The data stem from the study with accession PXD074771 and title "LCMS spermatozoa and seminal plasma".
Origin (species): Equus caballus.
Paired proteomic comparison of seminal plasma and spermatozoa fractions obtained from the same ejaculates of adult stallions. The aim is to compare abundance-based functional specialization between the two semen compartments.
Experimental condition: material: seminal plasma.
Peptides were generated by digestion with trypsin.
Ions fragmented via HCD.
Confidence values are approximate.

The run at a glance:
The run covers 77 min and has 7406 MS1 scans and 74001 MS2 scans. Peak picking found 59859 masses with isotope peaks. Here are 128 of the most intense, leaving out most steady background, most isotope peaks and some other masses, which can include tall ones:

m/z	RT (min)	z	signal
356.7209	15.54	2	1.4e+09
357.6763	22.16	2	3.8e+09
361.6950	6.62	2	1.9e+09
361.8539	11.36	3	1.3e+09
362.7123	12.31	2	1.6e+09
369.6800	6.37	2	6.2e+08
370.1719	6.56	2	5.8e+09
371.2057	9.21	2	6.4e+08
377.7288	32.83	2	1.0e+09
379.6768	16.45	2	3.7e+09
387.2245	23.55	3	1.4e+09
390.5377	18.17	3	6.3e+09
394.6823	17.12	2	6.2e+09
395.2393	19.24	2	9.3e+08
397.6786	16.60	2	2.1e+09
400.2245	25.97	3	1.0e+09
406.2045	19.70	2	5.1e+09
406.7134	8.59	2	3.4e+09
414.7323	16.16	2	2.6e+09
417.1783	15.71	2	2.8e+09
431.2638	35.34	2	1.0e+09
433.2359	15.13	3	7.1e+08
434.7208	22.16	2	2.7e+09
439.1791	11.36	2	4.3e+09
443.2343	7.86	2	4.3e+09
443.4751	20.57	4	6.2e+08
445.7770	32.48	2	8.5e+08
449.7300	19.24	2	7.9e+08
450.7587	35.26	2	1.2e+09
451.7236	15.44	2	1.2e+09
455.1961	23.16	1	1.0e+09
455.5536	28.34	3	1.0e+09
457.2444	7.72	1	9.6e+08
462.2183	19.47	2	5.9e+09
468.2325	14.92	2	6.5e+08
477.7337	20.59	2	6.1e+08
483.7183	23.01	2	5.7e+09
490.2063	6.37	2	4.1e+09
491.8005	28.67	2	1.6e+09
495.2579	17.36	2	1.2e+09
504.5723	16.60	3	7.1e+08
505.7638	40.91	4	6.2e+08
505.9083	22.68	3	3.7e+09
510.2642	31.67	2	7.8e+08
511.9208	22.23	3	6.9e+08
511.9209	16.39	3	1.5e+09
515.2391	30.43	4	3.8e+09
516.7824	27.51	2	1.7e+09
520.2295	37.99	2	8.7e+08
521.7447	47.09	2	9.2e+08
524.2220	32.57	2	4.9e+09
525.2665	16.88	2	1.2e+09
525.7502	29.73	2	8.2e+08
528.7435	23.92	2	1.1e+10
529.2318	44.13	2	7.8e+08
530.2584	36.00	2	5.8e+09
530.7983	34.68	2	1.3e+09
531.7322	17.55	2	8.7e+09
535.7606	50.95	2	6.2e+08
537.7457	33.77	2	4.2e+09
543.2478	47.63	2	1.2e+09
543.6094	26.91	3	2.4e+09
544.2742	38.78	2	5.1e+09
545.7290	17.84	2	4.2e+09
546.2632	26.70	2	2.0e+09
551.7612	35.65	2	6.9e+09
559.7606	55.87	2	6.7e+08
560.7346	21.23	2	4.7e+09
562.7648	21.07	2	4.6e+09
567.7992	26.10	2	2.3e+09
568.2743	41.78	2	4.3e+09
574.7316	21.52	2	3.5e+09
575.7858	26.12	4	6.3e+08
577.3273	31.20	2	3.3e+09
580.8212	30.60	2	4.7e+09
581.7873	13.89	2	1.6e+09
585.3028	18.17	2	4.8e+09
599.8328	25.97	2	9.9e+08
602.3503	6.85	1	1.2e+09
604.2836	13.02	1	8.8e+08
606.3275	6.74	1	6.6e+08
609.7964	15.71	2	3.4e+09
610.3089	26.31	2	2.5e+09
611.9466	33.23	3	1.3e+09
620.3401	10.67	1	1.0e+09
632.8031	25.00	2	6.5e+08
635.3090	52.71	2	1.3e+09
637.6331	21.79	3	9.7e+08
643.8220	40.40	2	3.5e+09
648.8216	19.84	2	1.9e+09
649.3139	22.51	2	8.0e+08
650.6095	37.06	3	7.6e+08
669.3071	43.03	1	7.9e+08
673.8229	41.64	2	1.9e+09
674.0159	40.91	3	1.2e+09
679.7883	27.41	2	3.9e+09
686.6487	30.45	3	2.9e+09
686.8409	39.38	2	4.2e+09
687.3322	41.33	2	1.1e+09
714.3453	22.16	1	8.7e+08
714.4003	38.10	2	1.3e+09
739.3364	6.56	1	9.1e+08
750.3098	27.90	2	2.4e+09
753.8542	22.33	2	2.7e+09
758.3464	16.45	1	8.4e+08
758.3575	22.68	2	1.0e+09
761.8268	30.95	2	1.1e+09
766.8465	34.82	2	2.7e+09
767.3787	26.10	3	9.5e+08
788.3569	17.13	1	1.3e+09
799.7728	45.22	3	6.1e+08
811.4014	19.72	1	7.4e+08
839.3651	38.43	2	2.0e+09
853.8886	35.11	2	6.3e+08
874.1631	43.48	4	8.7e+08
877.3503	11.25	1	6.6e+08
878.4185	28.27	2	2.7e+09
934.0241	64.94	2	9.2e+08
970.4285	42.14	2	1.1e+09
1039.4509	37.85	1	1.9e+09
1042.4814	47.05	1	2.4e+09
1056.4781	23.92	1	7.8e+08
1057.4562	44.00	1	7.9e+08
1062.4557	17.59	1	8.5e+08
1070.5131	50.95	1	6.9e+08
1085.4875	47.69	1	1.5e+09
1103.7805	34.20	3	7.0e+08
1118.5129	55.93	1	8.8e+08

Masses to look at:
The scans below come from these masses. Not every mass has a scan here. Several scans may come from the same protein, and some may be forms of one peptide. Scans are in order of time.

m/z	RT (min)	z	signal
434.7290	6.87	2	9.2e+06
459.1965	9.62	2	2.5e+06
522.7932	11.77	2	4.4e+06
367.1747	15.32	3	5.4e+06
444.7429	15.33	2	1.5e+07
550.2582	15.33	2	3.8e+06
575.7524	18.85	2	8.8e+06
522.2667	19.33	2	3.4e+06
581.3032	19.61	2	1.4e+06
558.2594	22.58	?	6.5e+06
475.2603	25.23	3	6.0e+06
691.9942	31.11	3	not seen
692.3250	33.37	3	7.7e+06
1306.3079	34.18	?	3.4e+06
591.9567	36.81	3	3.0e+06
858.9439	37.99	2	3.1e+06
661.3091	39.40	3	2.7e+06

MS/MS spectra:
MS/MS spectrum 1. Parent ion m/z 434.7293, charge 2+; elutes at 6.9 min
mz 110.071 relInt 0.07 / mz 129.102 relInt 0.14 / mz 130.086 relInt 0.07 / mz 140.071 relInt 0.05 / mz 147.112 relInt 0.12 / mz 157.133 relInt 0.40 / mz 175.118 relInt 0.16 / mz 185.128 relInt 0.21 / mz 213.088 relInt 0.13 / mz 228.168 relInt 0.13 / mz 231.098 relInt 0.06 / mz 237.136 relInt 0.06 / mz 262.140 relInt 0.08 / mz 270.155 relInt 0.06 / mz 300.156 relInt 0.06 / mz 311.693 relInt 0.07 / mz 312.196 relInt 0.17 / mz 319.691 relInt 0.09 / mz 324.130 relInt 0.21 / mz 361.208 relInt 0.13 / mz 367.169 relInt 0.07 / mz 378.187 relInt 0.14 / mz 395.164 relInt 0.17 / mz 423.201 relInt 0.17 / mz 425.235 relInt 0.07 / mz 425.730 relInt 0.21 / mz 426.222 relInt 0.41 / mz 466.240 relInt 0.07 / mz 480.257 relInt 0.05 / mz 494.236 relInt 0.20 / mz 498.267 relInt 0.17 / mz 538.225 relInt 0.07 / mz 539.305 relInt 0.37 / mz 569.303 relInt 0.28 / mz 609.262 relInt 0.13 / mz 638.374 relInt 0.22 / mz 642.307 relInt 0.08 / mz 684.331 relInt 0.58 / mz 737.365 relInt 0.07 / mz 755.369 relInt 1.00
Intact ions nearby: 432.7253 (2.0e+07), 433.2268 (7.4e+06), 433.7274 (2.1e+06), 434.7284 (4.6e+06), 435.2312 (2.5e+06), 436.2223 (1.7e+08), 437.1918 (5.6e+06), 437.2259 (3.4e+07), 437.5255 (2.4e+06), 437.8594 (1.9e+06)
Candidate sequences: {"IADAHVDK": "99%"}
Fragment ions: 110.071 -> H immonium, 129.102 -> y1-H2O, 130.086 -> y1-NH3, 147.112 -> y1, 157.133 -> a2, 185.128 -> b2, 237.136 -> internal-HV, 262.140 -> y2, 300.156 -> b3, 324.130 -> internal-DAH, 361.208 -> y3, 378.187 -> y7^2, 423.201 -> internal-DAHV, 480.257 -> y4-H2O, 498.267 -> y4, 569.303 -> y5, 684.331 -> y6, 755.369 -> y7

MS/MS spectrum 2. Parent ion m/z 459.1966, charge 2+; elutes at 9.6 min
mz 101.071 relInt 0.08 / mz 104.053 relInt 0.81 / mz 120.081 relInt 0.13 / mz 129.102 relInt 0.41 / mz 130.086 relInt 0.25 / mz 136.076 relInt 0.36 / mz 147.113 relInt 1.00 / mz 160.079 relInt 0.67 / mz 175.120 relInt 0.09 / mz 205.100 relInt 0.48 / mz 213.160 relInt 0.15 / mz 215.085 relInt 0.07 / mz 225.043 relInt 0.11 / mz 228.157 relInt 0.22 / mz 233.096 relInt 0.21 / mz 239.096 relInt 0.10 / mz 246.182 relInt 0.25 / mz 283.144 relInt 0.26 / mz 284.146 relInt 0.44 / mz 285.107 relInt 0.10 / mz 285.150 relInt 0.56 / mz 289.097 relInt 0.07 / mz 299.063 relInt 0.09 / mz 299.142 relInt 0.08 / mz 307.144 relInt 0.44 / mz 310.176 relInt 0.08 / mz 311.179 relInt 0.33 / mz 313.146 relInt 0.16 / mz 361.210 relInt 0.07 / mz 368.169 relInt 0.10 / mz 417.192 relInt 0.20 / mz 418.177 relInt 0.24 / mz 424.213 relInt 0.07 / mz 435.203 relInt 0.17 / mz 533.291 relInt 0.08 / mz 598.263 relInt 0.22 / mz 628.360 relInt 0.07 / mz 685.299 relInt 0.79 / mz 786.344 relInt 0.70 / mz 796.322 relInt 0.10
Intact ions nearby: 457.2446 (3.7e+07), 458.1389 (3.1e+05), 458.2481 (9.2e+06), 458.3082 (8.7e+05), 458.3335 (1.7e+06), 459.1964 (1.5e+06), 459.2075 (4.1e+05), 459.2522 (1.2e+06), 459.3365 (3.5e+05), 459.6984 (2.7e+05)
Candidate sequences: {"MTSYQC[Carbamidomethyl]K": "99%"}
Fragment ions: 101.071 -> Q immonium, 104.053 -> M immonium, 129.102 -> y1-H2O, 130.086 -> y1-NH3, 136.076 -> Y immonium, 147.113 -> y1, 205.100 -> a2, 215.085 -> b2-H2O, 233.096 -> b2, 289.097 -> internal-QC[Carbamidomethyl], 307.144 -> y2, 417.192 -> y3-H2O, 418.177 -> y3-NH3, 435.203 -> y3, 598.263 -> y4, 685.299 -> y5, 786.344 -> y6

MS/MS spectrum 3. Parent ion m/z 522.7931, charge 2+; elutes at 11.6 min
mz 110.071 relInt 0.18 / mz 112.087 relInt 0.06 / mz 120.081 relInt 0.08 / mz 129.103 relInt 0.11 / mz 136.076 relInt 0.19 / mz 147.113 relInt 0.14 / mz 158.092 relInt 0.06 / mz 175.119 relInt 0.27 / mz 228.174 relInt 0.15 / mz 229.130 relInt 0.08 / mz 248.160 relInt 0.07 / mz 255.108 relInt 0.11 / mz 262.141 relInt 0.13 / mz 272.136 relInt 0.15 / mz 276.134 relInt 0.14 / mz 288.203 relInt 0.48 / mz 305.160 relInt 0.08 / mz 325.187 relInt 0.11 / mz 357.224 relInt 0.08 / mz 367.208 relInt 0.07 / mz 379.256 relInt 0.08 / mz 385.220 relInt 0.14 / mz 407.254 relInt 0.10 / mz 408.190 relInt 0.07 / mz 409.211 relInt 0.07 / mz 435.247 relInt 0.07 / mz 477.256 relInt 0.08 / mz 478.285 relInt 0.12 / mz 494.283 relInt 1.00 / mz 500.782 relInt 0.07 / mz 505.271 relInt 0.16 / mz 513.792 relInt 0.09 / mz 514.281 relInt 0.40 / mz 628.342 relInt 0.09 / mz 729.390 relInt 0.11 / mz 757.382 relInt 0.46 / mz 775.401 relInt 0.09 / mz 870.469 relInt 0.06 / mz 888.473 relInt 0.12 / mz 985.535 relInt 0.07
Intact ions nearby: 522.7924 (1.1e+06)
Candidate sequences: {"RITQEEIR": "99%"}
Fragment ions: 112.087 -> R-NH3 immonium, 158.092 -> y1-NH3, 175.119 -> y1, 288.203 -> y2, 513.792 -> parent-H2O^2, 514.281 -> parent-NH3^2, 628.342 -> b5, 729.390 -> a6, 757.382 -> b6, 775.401 -> y6, 870.469 -> b7, 888.473 -> y7

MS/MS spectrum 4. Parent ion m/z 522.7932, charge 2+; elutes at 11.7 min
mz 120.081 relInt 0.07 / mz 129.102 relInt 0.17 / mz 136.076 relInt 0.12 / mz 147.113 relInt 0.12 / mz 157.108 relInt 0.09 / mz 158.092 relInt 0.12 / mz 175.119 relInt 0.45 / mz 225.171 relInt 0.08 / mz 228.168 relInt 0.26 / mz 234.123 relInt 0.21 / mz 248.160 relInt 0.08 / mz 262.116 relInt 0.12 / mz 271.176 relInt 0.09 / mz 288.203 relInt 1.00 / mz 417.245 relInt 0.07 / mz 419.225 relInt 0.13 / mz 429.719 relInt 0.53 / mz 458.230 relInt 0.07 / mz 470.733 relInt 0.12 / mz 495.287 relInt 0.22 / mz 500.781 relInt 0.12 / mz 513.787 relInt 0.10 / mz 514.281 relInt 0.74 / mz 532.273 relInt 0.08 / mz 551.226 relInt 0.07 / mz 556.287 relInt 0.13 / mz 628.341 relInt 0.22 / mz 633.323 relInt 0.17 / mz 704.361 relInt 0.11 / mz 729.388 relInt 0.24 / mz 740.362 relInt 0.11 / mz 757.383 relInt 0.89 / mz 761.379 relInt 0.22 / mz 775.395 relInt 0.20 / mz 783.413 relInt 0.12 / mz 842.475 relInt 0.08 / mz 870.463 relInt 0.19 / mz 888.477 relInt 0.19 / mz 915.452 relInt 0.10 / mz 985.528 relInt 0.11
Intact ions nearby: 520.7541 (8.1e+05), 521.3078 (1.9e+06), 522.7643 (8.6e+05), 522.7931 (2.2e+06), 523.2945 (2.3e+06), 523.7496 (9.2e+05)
The same precursor as scan 3 and at about the same time. The peaks in common include that scan's b5, b6, b7, y1, y2, y6 and y7.
Candidate sequences: {"RITQEEIR": "99%"}
Fragment ions: 157.108 -> y1-H2O, 158.092 -> y1-NH3, 175.119 -> y1, 271.176 -> y2-NH3, 288.203 -> y2, 417.245 -> y3, 513.787 -> parent-H2O^2, 514.281 -> parent-NH3^2, 628.341 -> b5, 729.388 -> a6, 740.362 -> b6-NH3, 757.383 -> b6, 775.395 -> y6, 842.475 -> a7, 870.463 -> b7, 888.477 -> y7

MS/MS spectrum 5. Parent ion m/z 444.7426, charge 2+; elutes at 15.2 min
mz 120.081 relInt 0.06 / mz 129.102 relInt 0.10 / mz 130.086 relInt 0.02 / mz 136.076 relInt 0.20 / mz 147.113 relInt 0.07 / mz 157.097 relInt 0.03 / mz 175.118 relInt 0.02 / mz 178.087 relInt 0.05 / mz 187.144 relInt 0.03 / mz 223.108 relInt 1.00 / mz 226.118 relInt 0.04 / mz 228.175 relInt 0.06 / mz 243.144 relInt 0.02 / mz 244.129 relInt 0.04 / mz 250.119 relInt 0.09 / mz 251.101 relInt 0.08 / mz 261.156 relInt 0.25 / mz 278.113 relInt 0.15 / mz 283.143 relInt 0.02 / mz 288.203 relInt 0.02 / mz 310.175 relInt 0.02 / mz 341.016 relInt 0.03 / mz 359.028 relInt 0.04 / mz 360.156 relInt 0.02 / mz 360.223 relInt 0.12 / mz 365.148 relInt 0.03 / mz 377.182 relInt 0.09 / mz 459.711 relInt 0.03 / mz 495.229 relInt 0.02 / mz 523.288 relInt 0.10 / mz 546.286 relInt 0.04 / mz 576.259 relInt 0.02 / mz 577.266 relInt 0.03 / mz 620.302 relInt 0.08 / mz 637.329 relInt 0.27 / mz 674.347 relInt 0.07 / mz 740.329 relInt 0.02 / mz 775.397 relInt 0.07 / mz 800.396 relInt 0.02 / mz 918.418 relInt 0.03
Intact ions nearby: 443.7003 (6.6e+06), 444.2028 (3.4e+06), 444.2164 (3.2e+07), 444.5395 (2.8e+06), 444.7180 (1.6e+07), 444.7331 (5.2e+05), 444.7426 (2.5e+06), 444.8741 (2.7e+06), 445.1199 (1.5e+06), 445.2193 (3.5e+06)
Against scan 3, this peptide measures about 156.10 Da lighter. Shared peaks include that scan's y1, y2 and y6.
Candidate sequences: {"ITQEEIR": "90%"}
Fragment ions: 175.118 -> y1, 187.144 -> a2, 288.203 -> y2, 546.286 -> y4, 674.347 -> y5, 775.397 -> y6
Looks chimeric with: SYNYVNK, charge 2, m/z 444.22; its peaks: 147.113 -> y1, 251.101 -> b2, 261.156 -> y2, 360.223 -> y3, 365.148 -> b3, 523.288 -> y4, 637.329 -> y5, 800.396 -> y6

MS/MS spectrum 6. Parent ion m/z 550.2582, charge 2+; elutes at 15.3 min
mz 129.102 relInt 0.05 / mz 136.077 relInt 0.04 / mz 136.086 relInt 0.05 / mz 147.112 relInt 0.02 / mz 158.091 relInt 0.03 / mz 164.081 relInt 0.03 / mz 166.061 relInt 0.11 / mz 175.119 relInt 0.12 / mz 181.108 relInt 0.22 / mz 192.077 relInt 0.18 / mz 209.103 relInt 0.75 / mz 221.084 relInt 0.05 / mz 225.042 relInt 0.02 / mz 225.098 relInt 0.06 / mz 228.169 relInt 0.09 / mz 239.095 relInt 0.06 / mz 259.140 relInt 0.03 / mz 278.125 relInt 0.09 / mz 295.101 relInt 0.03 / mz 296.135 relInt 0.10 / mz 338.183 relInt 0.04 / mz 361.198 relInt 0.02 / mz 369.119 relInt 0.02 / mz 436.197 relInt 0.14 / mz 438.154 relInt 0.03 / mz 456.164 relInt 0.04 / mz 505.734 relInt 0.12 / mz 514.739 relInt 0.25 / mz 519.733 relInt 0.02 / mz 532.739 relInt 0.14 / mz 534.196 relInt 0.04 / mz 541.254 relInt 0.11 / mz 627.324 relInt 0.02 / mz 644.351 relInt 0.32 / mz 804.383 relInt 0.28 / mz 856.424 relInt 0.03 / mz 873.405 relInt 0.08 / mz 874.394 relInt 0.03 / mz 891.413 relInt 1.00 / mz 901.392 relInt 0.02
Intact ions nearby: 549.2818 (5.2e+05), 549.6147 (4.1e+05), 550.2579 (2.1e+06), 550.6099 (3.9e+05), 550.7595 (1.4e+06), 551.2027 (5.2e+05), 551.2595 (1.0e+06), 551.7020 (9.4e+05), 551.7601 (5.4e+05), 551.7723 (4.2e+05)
Candidate sequences: {"AHSC[Carbamidomethyl]PSVWR": "99%"}
Fragment ions: 158.091 -> y1-NH3, 175.119 -> y1, 181.108 -> a2, 209.103 -> b2, 225.098 -> internal-HS, 278.125 -> b3-H2O, 296.135 -> b3, 361.198 -> y2, 438.154 -> b4-H2O, 456.164 -> b4, 505.734 -> y8-H2O^2, 514.739 -> y8^2, 541.254 -> parent-H2O^2, 627.324 -> y5-NH3, 644.351 -> y5, 804.383 -> y6, 873.405 -> y7-H2O, 874.394 -> y7-NH3, 891.413 -> y7

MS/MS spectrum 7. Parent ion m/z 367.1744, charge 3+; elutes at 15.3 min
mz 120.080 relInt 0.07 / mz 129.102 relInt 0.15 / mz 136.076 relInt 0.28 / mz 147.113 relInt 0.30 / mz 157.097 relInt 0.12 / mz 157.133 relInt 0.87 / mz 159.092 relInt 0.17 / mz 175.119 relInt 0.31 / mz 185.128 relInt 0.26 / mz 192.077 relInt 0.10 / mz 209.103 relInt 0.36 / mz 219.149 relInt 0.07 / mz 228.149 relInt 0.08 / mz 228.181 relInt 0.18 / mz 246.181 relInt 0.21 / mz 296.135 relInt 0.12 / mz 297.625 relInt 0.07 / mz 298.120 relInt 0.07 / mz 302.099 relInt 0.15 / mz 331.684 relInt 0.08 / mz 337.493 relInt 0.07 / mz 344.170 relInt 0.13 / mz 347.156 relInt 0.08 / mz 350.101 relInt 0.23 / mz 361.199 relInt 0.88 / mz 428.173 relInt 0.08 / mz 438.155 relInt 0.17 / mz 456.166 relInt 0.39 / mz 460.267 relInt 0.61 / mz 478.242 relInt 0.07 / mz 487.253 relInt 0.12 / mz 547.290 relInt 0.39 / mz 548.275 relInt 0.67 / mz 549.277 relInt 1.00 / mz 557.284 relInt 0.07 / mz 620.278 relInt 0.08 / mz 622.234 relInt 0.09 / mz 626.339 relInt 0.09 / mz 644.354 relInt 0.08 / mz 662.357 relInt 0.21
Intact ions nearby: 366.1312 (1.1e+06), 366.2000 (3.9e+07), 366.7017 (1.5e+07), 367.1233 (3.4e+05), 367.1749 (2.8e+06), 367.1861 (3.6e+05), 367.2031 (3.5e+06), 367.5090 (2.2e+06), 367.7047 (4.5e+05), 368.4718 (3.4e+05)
Same neutral mass as scan 6, in a different charge state and at about the same time. Shared peaks include scan 6's b2, b3, b4, y1, y2 and y5.
Candidate sequences: {"AHSC[Carbamidomethyl]PSVWR": "99%"}
Fragment ions: 159.092 -> W immonium, 175.119 -> y1, 209.103 -> b2, 296.135 -> b3, 344.170 -> y2-NH3, 361.199 -> y2, 428.173 -> a4, 438.155 -> b4-H2O, 456.166 -> b4, 460.267 -> y3, 622.234 -> b6-H2O, 626.339 -> y5-H2O, 644.354 -> y5

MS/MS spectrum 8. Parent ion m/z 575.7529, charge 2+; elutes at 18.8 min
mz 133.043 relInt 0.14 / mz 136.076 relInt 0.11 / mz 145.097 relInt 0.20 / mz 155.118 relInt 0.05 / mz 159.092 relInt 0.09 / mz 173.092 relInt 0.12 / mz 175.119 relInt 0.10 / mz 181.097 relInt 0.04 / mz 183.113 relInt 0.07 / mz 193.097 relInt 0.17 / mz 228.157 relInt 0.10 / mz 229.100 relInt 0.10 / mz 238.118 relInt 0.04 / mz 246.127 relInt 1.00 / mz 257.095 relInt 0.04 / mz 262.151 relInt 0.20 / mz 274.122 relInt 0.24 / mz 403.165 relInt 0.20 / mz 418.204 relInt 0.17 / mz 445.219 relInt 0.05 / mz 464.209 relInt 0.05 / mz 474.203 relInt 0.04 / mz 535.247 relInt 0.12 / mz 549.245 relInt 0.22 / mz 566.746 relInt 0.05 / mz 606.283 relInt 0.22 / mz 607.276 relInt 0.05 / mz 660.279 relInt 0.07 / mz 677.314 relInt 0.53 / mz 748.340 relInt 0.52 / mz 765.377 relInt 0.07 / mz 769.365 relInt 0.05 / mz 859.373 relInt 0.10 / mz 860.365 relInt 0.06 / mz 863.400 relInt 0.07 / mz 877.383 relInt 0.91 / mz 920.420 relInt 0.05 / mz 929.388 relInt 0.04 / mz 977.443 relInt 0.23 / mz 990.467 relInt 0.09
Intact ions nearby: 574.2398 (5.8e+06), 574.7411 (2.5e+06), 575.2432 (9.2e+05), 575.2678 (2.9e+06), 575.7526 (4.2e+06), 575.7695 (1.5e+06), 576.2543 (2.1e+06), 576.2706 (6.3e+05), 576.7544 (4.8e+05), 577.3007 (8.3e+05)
Candidate sequences: {"C[Carbamidomethyl]LEAQMGGER": "99%"}
Fragment ions: 133.043 -> a1, 175.119 -> y1, 246.127 -> a2, 274.122 -> b2, 403.165 -> b3, 418.204 -> y4, 474.203 -> b4, 549.245 -> y5, 566.746 -> parent-H2O^2, 660.279 -> y6-NH3, 748.340 -> y7, 859.373 -> y8-H2O, 877.383 -> y8, 990.467 -> y9
Looks chimeric with: TAGGWAAASDSR, charge 2, m/z 575.27; its peaks: 173.092 -> b2, 262.151 -> y2, 464.209 -> y4, 535.247 -> y5, 606.283 -> y6, 863.400 -> y8, 920.420 -> y9, 977.443 -> y10

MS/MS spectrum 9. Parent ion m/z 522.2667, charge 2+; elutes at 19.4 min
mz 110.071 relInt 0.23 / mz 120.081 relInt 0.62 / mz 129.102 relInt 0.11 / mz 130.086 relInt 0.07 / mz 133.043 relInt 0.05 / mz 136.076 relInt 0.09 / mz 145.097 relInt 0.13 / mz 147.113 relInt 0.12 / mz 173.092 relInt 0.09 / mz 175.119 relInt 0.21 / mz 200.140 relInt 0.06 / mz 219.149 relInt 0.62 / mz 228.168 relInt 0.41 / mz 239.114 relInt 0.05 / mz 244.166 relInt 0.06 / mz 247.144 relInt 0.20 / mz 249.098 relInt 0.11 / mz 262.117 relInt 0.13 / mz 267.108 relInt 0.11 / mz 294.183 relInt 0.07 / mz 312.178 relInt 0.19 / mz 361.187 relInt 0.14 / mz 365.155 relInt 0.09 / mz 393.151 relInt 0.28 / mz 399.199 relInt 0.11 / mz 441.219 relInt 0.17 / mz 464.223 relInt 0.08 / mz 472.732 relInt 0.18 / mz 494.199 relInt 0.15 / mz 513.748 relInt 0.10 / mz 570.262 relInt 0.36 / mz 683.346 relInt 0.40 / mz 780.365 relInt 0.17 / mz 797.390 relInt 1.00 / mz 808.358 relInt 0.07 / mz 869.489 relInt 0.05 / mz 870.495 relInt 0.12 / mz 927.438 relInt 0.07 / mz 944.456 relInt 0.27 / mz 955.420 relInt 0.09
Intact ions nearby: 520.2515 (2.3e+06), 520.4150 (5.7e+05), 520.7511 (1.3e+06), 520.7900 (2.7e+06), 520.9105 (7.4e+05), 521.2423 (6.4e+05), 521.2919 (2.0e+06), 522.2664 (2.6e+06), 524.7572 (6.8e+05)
Candidate sequences: {"VFNLEEHR": "99%"}
Fragment ions: 110.071 -> H immonium, 120.081 -> F immonium, 175.119 -> y1, 219.149 -> a2, 239.114 -> internal-EH-CO, 247.144 -> b2, 249.098 -> internal-EH-H2O, 262.117 -> internal-FN, 267.108 -> internal-EH, 312.178 -> y2, 361.187 -> b3, 399.199 -> y6^2, 441.219 -> y3, 464.223 -> y7-NH3^2, 472.732 -> y7^2, 513.748 -> parent-NH3^2, 570.262 -> y4, 683.346 -> y5, 780.365 -> y6-NH3, 797.390 -> y6, 927.438 -> y7-NH3, 944.456 -> y7

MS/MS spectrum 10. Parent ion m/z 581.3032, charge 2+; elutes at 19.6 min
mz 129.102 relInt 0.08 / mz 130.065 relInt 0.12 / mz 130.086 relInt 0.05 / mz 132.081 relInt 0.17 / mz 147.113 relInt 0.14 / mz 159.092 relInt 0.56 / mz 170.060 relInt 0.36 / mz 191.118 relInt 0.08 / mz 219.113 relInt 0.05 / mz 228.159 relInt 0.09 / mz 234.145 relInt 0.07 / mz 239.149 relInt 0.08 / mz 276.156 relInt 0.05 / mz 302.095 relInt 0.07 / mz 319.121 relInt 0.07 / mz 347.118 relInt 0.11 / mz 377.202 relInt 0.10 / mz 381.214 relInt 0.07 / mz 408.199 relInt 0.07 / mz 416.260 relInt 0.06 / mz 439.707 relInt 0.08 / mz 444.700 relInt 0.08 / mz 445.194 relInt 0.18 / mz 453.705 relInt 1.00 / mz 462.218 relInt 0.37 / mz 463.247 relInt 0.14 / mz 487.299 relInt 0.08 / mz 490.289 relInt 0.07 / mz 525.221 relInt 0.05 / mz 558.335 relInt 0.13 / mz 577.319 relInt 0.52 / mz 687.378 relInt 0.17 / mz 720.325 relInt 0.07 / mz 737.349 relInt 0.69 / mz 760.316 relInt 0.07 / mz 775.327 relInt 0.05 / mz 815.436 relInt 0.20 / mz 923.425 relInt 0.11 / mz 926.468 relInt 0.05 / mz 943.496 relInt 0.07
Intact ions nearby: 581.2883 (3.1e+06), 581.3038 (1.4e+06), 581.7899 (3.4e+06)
Candidate sequences: {"FAQQEAALQR": "99%"}
Fragment ions: 191.118 -> a2, 219.113 -> b2, 416.260 -> y3, 463.247 -> y8-H2O^2, 487.299 -> y4, 558.335 -> y5, 687.378 -> y6, 815.436 -> y7, 926.468 -> y8-NH3, 943.496 -> y8

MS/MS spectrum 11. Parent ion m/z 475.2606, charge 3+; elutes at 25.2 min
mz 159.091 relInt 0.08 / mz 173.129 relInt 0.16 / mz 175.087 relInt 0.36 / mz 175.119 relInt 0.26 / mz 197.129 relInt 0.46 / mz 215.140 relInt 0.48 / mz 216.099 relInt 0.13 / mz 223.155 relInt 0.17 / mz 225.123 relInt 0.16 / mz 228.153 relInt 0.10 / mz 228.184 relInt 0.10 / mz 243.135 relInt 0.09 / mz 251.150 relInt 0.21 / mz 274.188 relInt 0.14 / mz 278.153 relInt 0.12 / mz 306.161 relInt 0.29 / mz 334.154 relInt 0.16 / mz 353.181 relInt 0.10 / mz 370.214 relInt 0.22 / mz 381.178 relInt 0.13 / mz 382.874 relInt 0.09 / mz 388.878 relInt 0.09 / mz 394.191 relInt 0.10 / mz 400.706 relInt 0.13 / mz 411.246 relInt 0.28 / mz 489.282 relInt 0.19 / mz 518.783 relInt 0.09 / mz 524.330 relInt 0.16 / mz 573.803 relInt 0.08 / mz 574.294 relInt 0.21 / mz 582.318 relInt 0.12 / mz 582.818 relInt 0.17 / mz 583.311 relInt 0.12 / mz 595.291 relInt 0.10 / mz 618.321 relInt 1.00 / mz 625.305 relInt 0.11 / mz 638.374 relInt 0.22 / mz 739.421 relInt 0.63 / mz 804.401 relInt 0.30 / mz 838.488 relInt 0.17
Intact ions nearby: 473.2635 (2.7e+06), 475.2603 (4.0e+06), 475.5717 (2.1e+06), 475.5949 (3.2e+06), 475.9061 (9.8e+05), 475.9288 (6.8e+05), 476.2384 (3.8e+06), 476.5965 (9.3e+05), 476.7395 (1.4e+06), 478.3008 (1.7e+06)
Candidate sequences: {"ELQNTVTNLHVR": "99%"}
Fragment ions: 175.119 -> y1, 215.140 -> a2, 225.123 -> b2-H2O, 243.135 -> b2, 274.188 -> y2, 353.181 -> b3-H2O, 370.214 -> y6^2, 411.246 -> y3, 518.783 -> y9-NH3^2, 524.330 -> y4, 582.318 -> y10-H2O^2, 582.818 -> y10-H2O^2 isotope, 638.374 -> y5, 739.421 -> y6, 838.488 -> y7

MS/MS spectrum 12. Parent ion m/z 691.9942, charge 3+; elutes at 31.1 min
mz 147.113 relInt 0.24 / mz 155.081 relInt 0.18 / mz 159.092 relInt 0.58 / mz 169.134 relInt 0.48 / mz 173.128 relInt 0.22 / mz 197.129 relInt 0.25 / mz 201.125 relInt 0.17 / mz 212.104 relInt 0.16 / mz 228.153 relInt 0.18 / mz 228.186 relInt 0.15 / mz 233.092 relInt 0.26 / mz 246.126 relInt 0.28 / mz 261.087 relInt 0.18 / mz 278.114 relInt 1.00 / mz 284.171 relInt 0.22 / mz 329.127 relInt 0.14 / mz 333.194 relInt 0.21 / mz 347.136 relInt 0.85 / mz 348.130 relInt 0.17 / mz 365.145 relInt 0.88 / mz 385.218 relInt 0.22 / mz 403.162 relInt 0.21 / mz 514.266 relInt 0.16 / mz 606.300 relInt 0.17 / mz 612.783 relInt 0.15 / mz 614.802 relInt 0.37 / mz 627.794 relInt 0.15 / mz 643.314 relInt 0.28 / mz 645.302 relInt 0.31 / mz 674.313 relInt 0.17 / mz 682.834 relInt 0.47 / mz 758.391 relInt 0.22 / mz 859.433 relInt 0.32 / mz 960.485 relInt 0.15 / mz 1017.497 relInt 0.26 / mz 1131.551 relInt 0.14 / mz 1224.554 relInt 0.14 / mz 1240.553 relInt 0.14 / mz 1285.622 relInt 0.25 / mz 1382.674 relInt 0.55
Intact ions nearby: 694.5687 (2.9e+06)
Candidate sequences: {"YNSMPVPGPNGTTLMETHK": "99%"}
Fragment ions: 147.113 -> y1, 155.081 -> internal-PG, 169.134 -> internal-PV-CO, 197.129 -> internal-PV, 212.104 -> internal-PN, 261.087 -> b2-NH3, 278.114 -> b2, 284.171 -> y2, 347.136 -> b3-H2O, 365.145 -> b3, 385.218 -> y3, 514.266 -> y4, 606.300 -> y11-NH3^2, 614.802 -> y11^2, 643.314 -> y12^2, 645.302 -> y5, 682.834 -> y13-H2O^2, 758.391 -> y6, 859.433 -> y7, 960.485 -> y8, 1017.497 -> y9, 1131.551 -> y10, 1285.622 -> y12, 1382.674 -> y13

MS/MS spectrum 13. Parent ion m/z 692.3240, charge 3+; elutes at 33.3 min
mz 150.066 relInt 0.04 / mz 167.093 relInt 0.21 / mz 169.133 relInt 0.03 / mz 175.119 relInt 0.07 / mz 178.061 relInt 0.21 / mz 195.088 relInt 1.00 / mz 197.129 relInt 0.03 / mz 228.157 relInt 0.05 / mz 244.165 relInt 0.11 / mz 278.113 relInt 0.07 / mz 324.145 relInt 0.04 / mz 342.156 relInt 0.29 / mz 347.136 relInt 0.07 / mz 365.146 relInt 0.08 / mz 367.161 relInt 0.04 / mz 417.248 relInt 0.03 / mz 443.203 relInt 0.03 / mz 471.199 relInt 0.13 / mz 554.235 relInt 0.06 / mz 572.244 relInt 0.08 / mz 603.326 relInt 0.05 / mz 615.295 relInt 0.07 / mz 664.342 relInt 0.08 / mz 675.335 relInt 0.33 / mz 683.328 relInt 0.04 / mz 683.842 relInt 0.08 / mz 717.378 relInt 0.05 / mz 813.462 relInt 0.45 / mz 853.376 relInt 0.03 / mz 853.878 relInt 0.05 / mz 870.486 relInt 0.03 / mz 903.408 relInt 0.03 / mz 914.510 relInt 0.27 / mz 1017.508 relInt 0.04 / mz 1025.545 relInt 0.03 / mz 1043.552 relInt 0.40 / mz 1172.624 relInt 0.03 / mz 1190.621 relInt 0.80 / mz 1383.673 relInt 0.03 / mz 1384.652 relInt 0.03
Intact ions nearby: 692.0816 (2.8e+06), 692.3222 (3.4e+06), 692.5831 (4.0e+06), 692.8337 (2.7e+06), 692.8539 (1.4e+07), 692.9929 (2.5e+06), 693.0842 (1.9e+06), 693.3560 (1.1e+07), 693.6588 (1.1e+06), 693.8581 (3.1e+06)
Against scan 12, this peptide measures about 0.99 Da heavier. Shared peaks include that scan's b2, b3 and y9. Moved by the same mass, divided by the ion's charge: scan 12's y11^2 to 615.295, y13 to 1383.673.
Candidate sequences: {"YNSMPVPGPN[Deamidated]GTTLMETHK": "50%", "another sequence or form": "50%"}
Fragment ions: 278.113 -> b2, 347.136 -> b3-H2O, 365.146 -> b3, 615.295 -> y11^2, 683.328 -> y13-H2O^2, 1017.508 -> y9, 1383.673 -> y13

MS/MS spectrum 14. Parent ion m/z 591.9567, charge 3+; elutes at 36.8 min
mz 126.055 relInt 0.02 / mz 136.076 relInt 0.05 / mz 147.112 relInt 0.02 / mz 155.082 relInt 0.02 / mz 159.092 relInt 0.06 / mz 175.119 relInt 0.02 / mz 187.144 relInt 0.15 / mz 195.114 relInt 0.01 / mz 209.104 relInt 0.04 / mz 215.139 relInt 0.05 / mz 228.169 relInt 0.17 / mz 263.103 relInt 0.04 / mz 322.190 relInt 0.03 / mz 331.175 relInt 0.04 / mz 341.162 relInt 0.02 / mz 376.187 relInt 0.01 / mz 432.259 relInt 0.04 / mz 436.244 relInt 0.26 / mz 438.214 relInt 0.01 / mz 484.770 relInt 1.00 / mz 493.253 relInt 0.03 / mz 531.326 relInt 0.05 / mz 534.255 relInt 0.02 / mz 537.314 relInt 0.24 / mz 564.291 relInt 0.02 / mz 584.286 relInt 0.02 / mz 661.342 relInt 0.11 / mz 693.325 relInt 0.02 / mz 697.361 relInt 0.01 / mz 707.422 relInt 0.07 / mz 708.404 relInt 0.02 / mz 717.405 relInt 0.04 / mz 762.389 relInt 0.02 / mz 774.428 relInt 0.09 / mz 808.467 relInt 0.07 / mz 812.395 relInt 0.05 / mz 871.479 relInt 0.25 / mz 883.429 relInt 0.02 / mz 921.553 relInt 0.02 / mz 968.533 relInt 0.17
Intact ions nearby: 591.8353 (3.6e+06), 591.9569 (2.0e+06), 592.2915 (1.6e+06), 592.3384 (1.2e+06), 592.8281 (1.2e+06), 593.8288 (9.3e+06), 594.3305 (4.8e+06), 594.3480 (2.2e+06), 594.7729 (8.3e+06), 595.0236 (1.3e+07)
Candidate sequences: {"AHLFDLDAETPANGFR": "90%"}
Fragment ions: 175.119 -> y1, 209.104 -> b2, 322.190 -> b3, 331.175 -> y6^2, 493.253 -> y4, 564.291 -> y5, 584.286 -> b5, 661.342 -> y6, 697.361 -> b6, 762.389 -> y7, 812.395 -> b7, 883.429 -> b8
Looks chimeric with: TLPPGWVSLGR, charge 2, m/z 591.84; its peaks: 215.139 -> b2, 432.259 -> y4, 531.326 -> y5, 717.405 -> y6, 774.428 -> y7, 871.479 -> y8, 968.533 -> y9

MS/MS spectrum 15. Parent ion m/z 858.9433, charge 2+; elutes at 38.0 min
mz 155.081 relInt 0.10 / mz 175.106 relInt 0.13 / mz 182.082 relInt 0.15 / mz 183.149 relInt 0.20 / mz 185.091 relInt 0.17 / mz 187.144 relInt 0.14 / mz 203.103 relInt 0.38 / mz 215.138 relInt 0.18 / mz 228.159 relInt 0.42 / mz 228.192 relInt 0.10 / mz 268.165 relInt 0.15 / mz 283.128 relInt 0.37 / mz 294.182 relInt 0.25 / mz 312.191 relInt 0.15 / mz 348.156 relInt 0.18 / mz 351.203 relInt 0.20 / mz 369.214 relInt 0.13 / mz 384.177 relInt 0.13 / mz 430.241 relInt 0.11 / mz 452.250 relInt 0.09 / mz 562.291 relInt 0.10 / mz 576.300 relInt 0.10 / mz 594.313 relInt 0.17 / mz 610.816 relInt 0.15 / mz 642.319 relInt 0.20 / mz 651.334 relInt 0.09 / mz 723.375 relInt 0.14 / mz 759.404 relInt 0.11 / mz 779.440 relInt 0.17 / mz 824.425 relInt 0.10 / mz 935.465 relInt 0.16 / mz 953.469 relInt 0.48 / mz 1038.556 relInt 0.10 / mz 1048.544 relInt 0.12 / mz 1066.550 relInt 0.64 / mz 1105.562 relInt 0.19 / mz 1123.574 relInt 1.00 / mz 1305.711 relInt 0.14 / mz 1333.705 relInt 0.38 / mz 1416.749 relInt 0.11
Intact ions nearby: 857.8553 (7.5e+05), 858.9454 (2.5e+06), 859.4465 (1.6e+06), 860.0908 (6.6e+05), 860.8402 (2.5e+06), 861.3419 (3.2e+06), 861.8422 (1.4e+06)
Candidate sequences: unidentified

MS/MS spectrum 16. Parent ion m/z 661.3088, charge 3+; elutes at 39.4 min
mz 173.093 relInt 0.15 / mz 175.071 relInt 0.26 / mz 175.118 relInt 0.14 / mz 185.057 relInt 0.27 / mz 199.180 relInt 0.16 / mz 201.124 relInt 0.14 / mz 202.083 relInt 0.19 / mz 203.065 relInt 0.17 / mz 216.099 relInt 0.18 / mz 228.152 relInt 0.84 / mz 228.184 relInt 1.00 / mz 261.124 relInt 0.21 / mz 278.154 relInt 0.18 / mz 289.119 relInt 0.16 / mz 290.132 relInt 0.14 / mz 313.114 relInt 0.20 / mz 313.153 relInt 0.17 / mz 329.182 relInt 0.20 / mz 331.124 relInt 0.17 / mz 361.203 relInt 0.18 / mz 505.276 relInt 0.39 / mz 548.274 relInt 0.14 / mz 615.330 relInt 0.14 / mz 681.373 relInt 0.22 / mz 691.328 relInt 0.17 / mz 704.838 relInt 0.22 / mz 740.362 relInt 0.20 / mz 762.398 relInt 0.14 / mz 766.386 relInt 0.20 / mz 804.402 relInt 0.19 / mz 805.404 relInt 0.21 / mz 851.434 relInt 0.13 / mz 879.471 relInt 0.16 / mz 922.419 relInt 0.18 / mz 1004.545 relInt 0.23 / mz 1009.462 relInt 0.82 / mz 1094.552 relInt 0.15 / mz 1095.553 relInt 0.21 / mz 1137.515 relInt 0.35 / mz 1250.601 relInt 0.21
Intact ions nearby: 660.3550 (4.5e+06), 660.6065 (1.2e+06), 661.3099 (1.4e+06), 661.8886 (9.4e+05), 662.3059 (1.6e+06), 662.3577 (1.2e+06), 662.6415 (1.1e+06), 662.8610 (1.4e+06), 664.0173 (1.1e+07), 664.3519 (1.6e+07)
Candidate sequences: {"DSQATASALQSC[Carbamidomethyl]FSHLMK": "99%"}
Fragment ions: 175.071 -> a2, 185.057 -> b2-H2O, 203.065 -> b2, 261.124 -> y2-NH3, 278.154 -> y2, 313.114 -> b3-H2O, 329.182 -> internal-LQS, 331.124 -> b3, 615.330 -> y5, 704.838 -> y12^2, 740.362 -> y13^2, 762.398 -> y6, 922.419 -> y7, 1009.462 -> y8, 1137.515 -> y9, 1250.601 -> y10

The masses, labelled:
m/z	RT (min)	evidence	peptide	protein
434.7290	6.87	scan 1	IADAHVDK	hrg
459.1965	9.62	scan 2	MTSYQC[Carbamidomethyl]K	RNASE4
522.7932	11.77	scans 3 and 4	RITQEEIR	CALCA
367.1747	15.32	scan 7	AHSC[Carbamidomethyl]PSVWR	PROS1
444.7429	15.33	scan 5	ITQEEIR	CALCA
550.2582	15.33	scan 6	AHSC[Carbamidomethyl]PSVWR	PROS1
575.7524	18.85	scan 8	C[Carbamidomethyl]LEAQMGGER	CALCA
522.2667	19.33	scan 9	VFNLEEHR	hrg
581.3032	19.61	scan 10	FAQQEAALQR	LIPE
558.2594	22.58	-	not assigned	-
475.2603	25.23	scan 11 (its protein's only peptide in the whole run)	ELQNTVTNLHVR	SCAMP2 (rests on one peptide)
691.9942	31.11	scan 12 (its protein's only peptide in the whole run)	YNSMPVPGPNGTTLMETHK	SLC31A1 (rests on one peptide)
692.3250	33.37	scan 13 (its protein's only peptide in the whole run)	YNSMPVPGPN[Deamidated]GTTLMETHK (uncertain)	SLC31A1, if the peptide is right (rests on one peptide)
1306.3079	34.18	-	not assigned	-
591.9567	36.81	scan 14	AHLFDLDAETPANGFR	LIPE
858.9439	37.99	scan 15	not assigned	-
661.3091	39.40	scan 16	DSQATASALQSC[Carbamidomethyl]FSHLMK	MPI

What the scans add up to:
- Scans 1 and 9: 2 peptides of Histidine-rich glycoprotein (hrg, A0A915VF08). These scans cover residues 56-63 and 246-253 of its 509 residues.
- Scans 3, 4, 5 and 8: 3 peptides of Calcitonin-related polypeptide alpha (CALCA, A0A5F5PUG1). These scans cover residues 83-92 and 100-107 of its 149 residues.
- Scans 10 and 14: 2 peptides of Hormone-sensitive lipase (LIPE, A0A5F5PSX1). These scans cover residues 121-130 and 378-393 of its 1081 residues.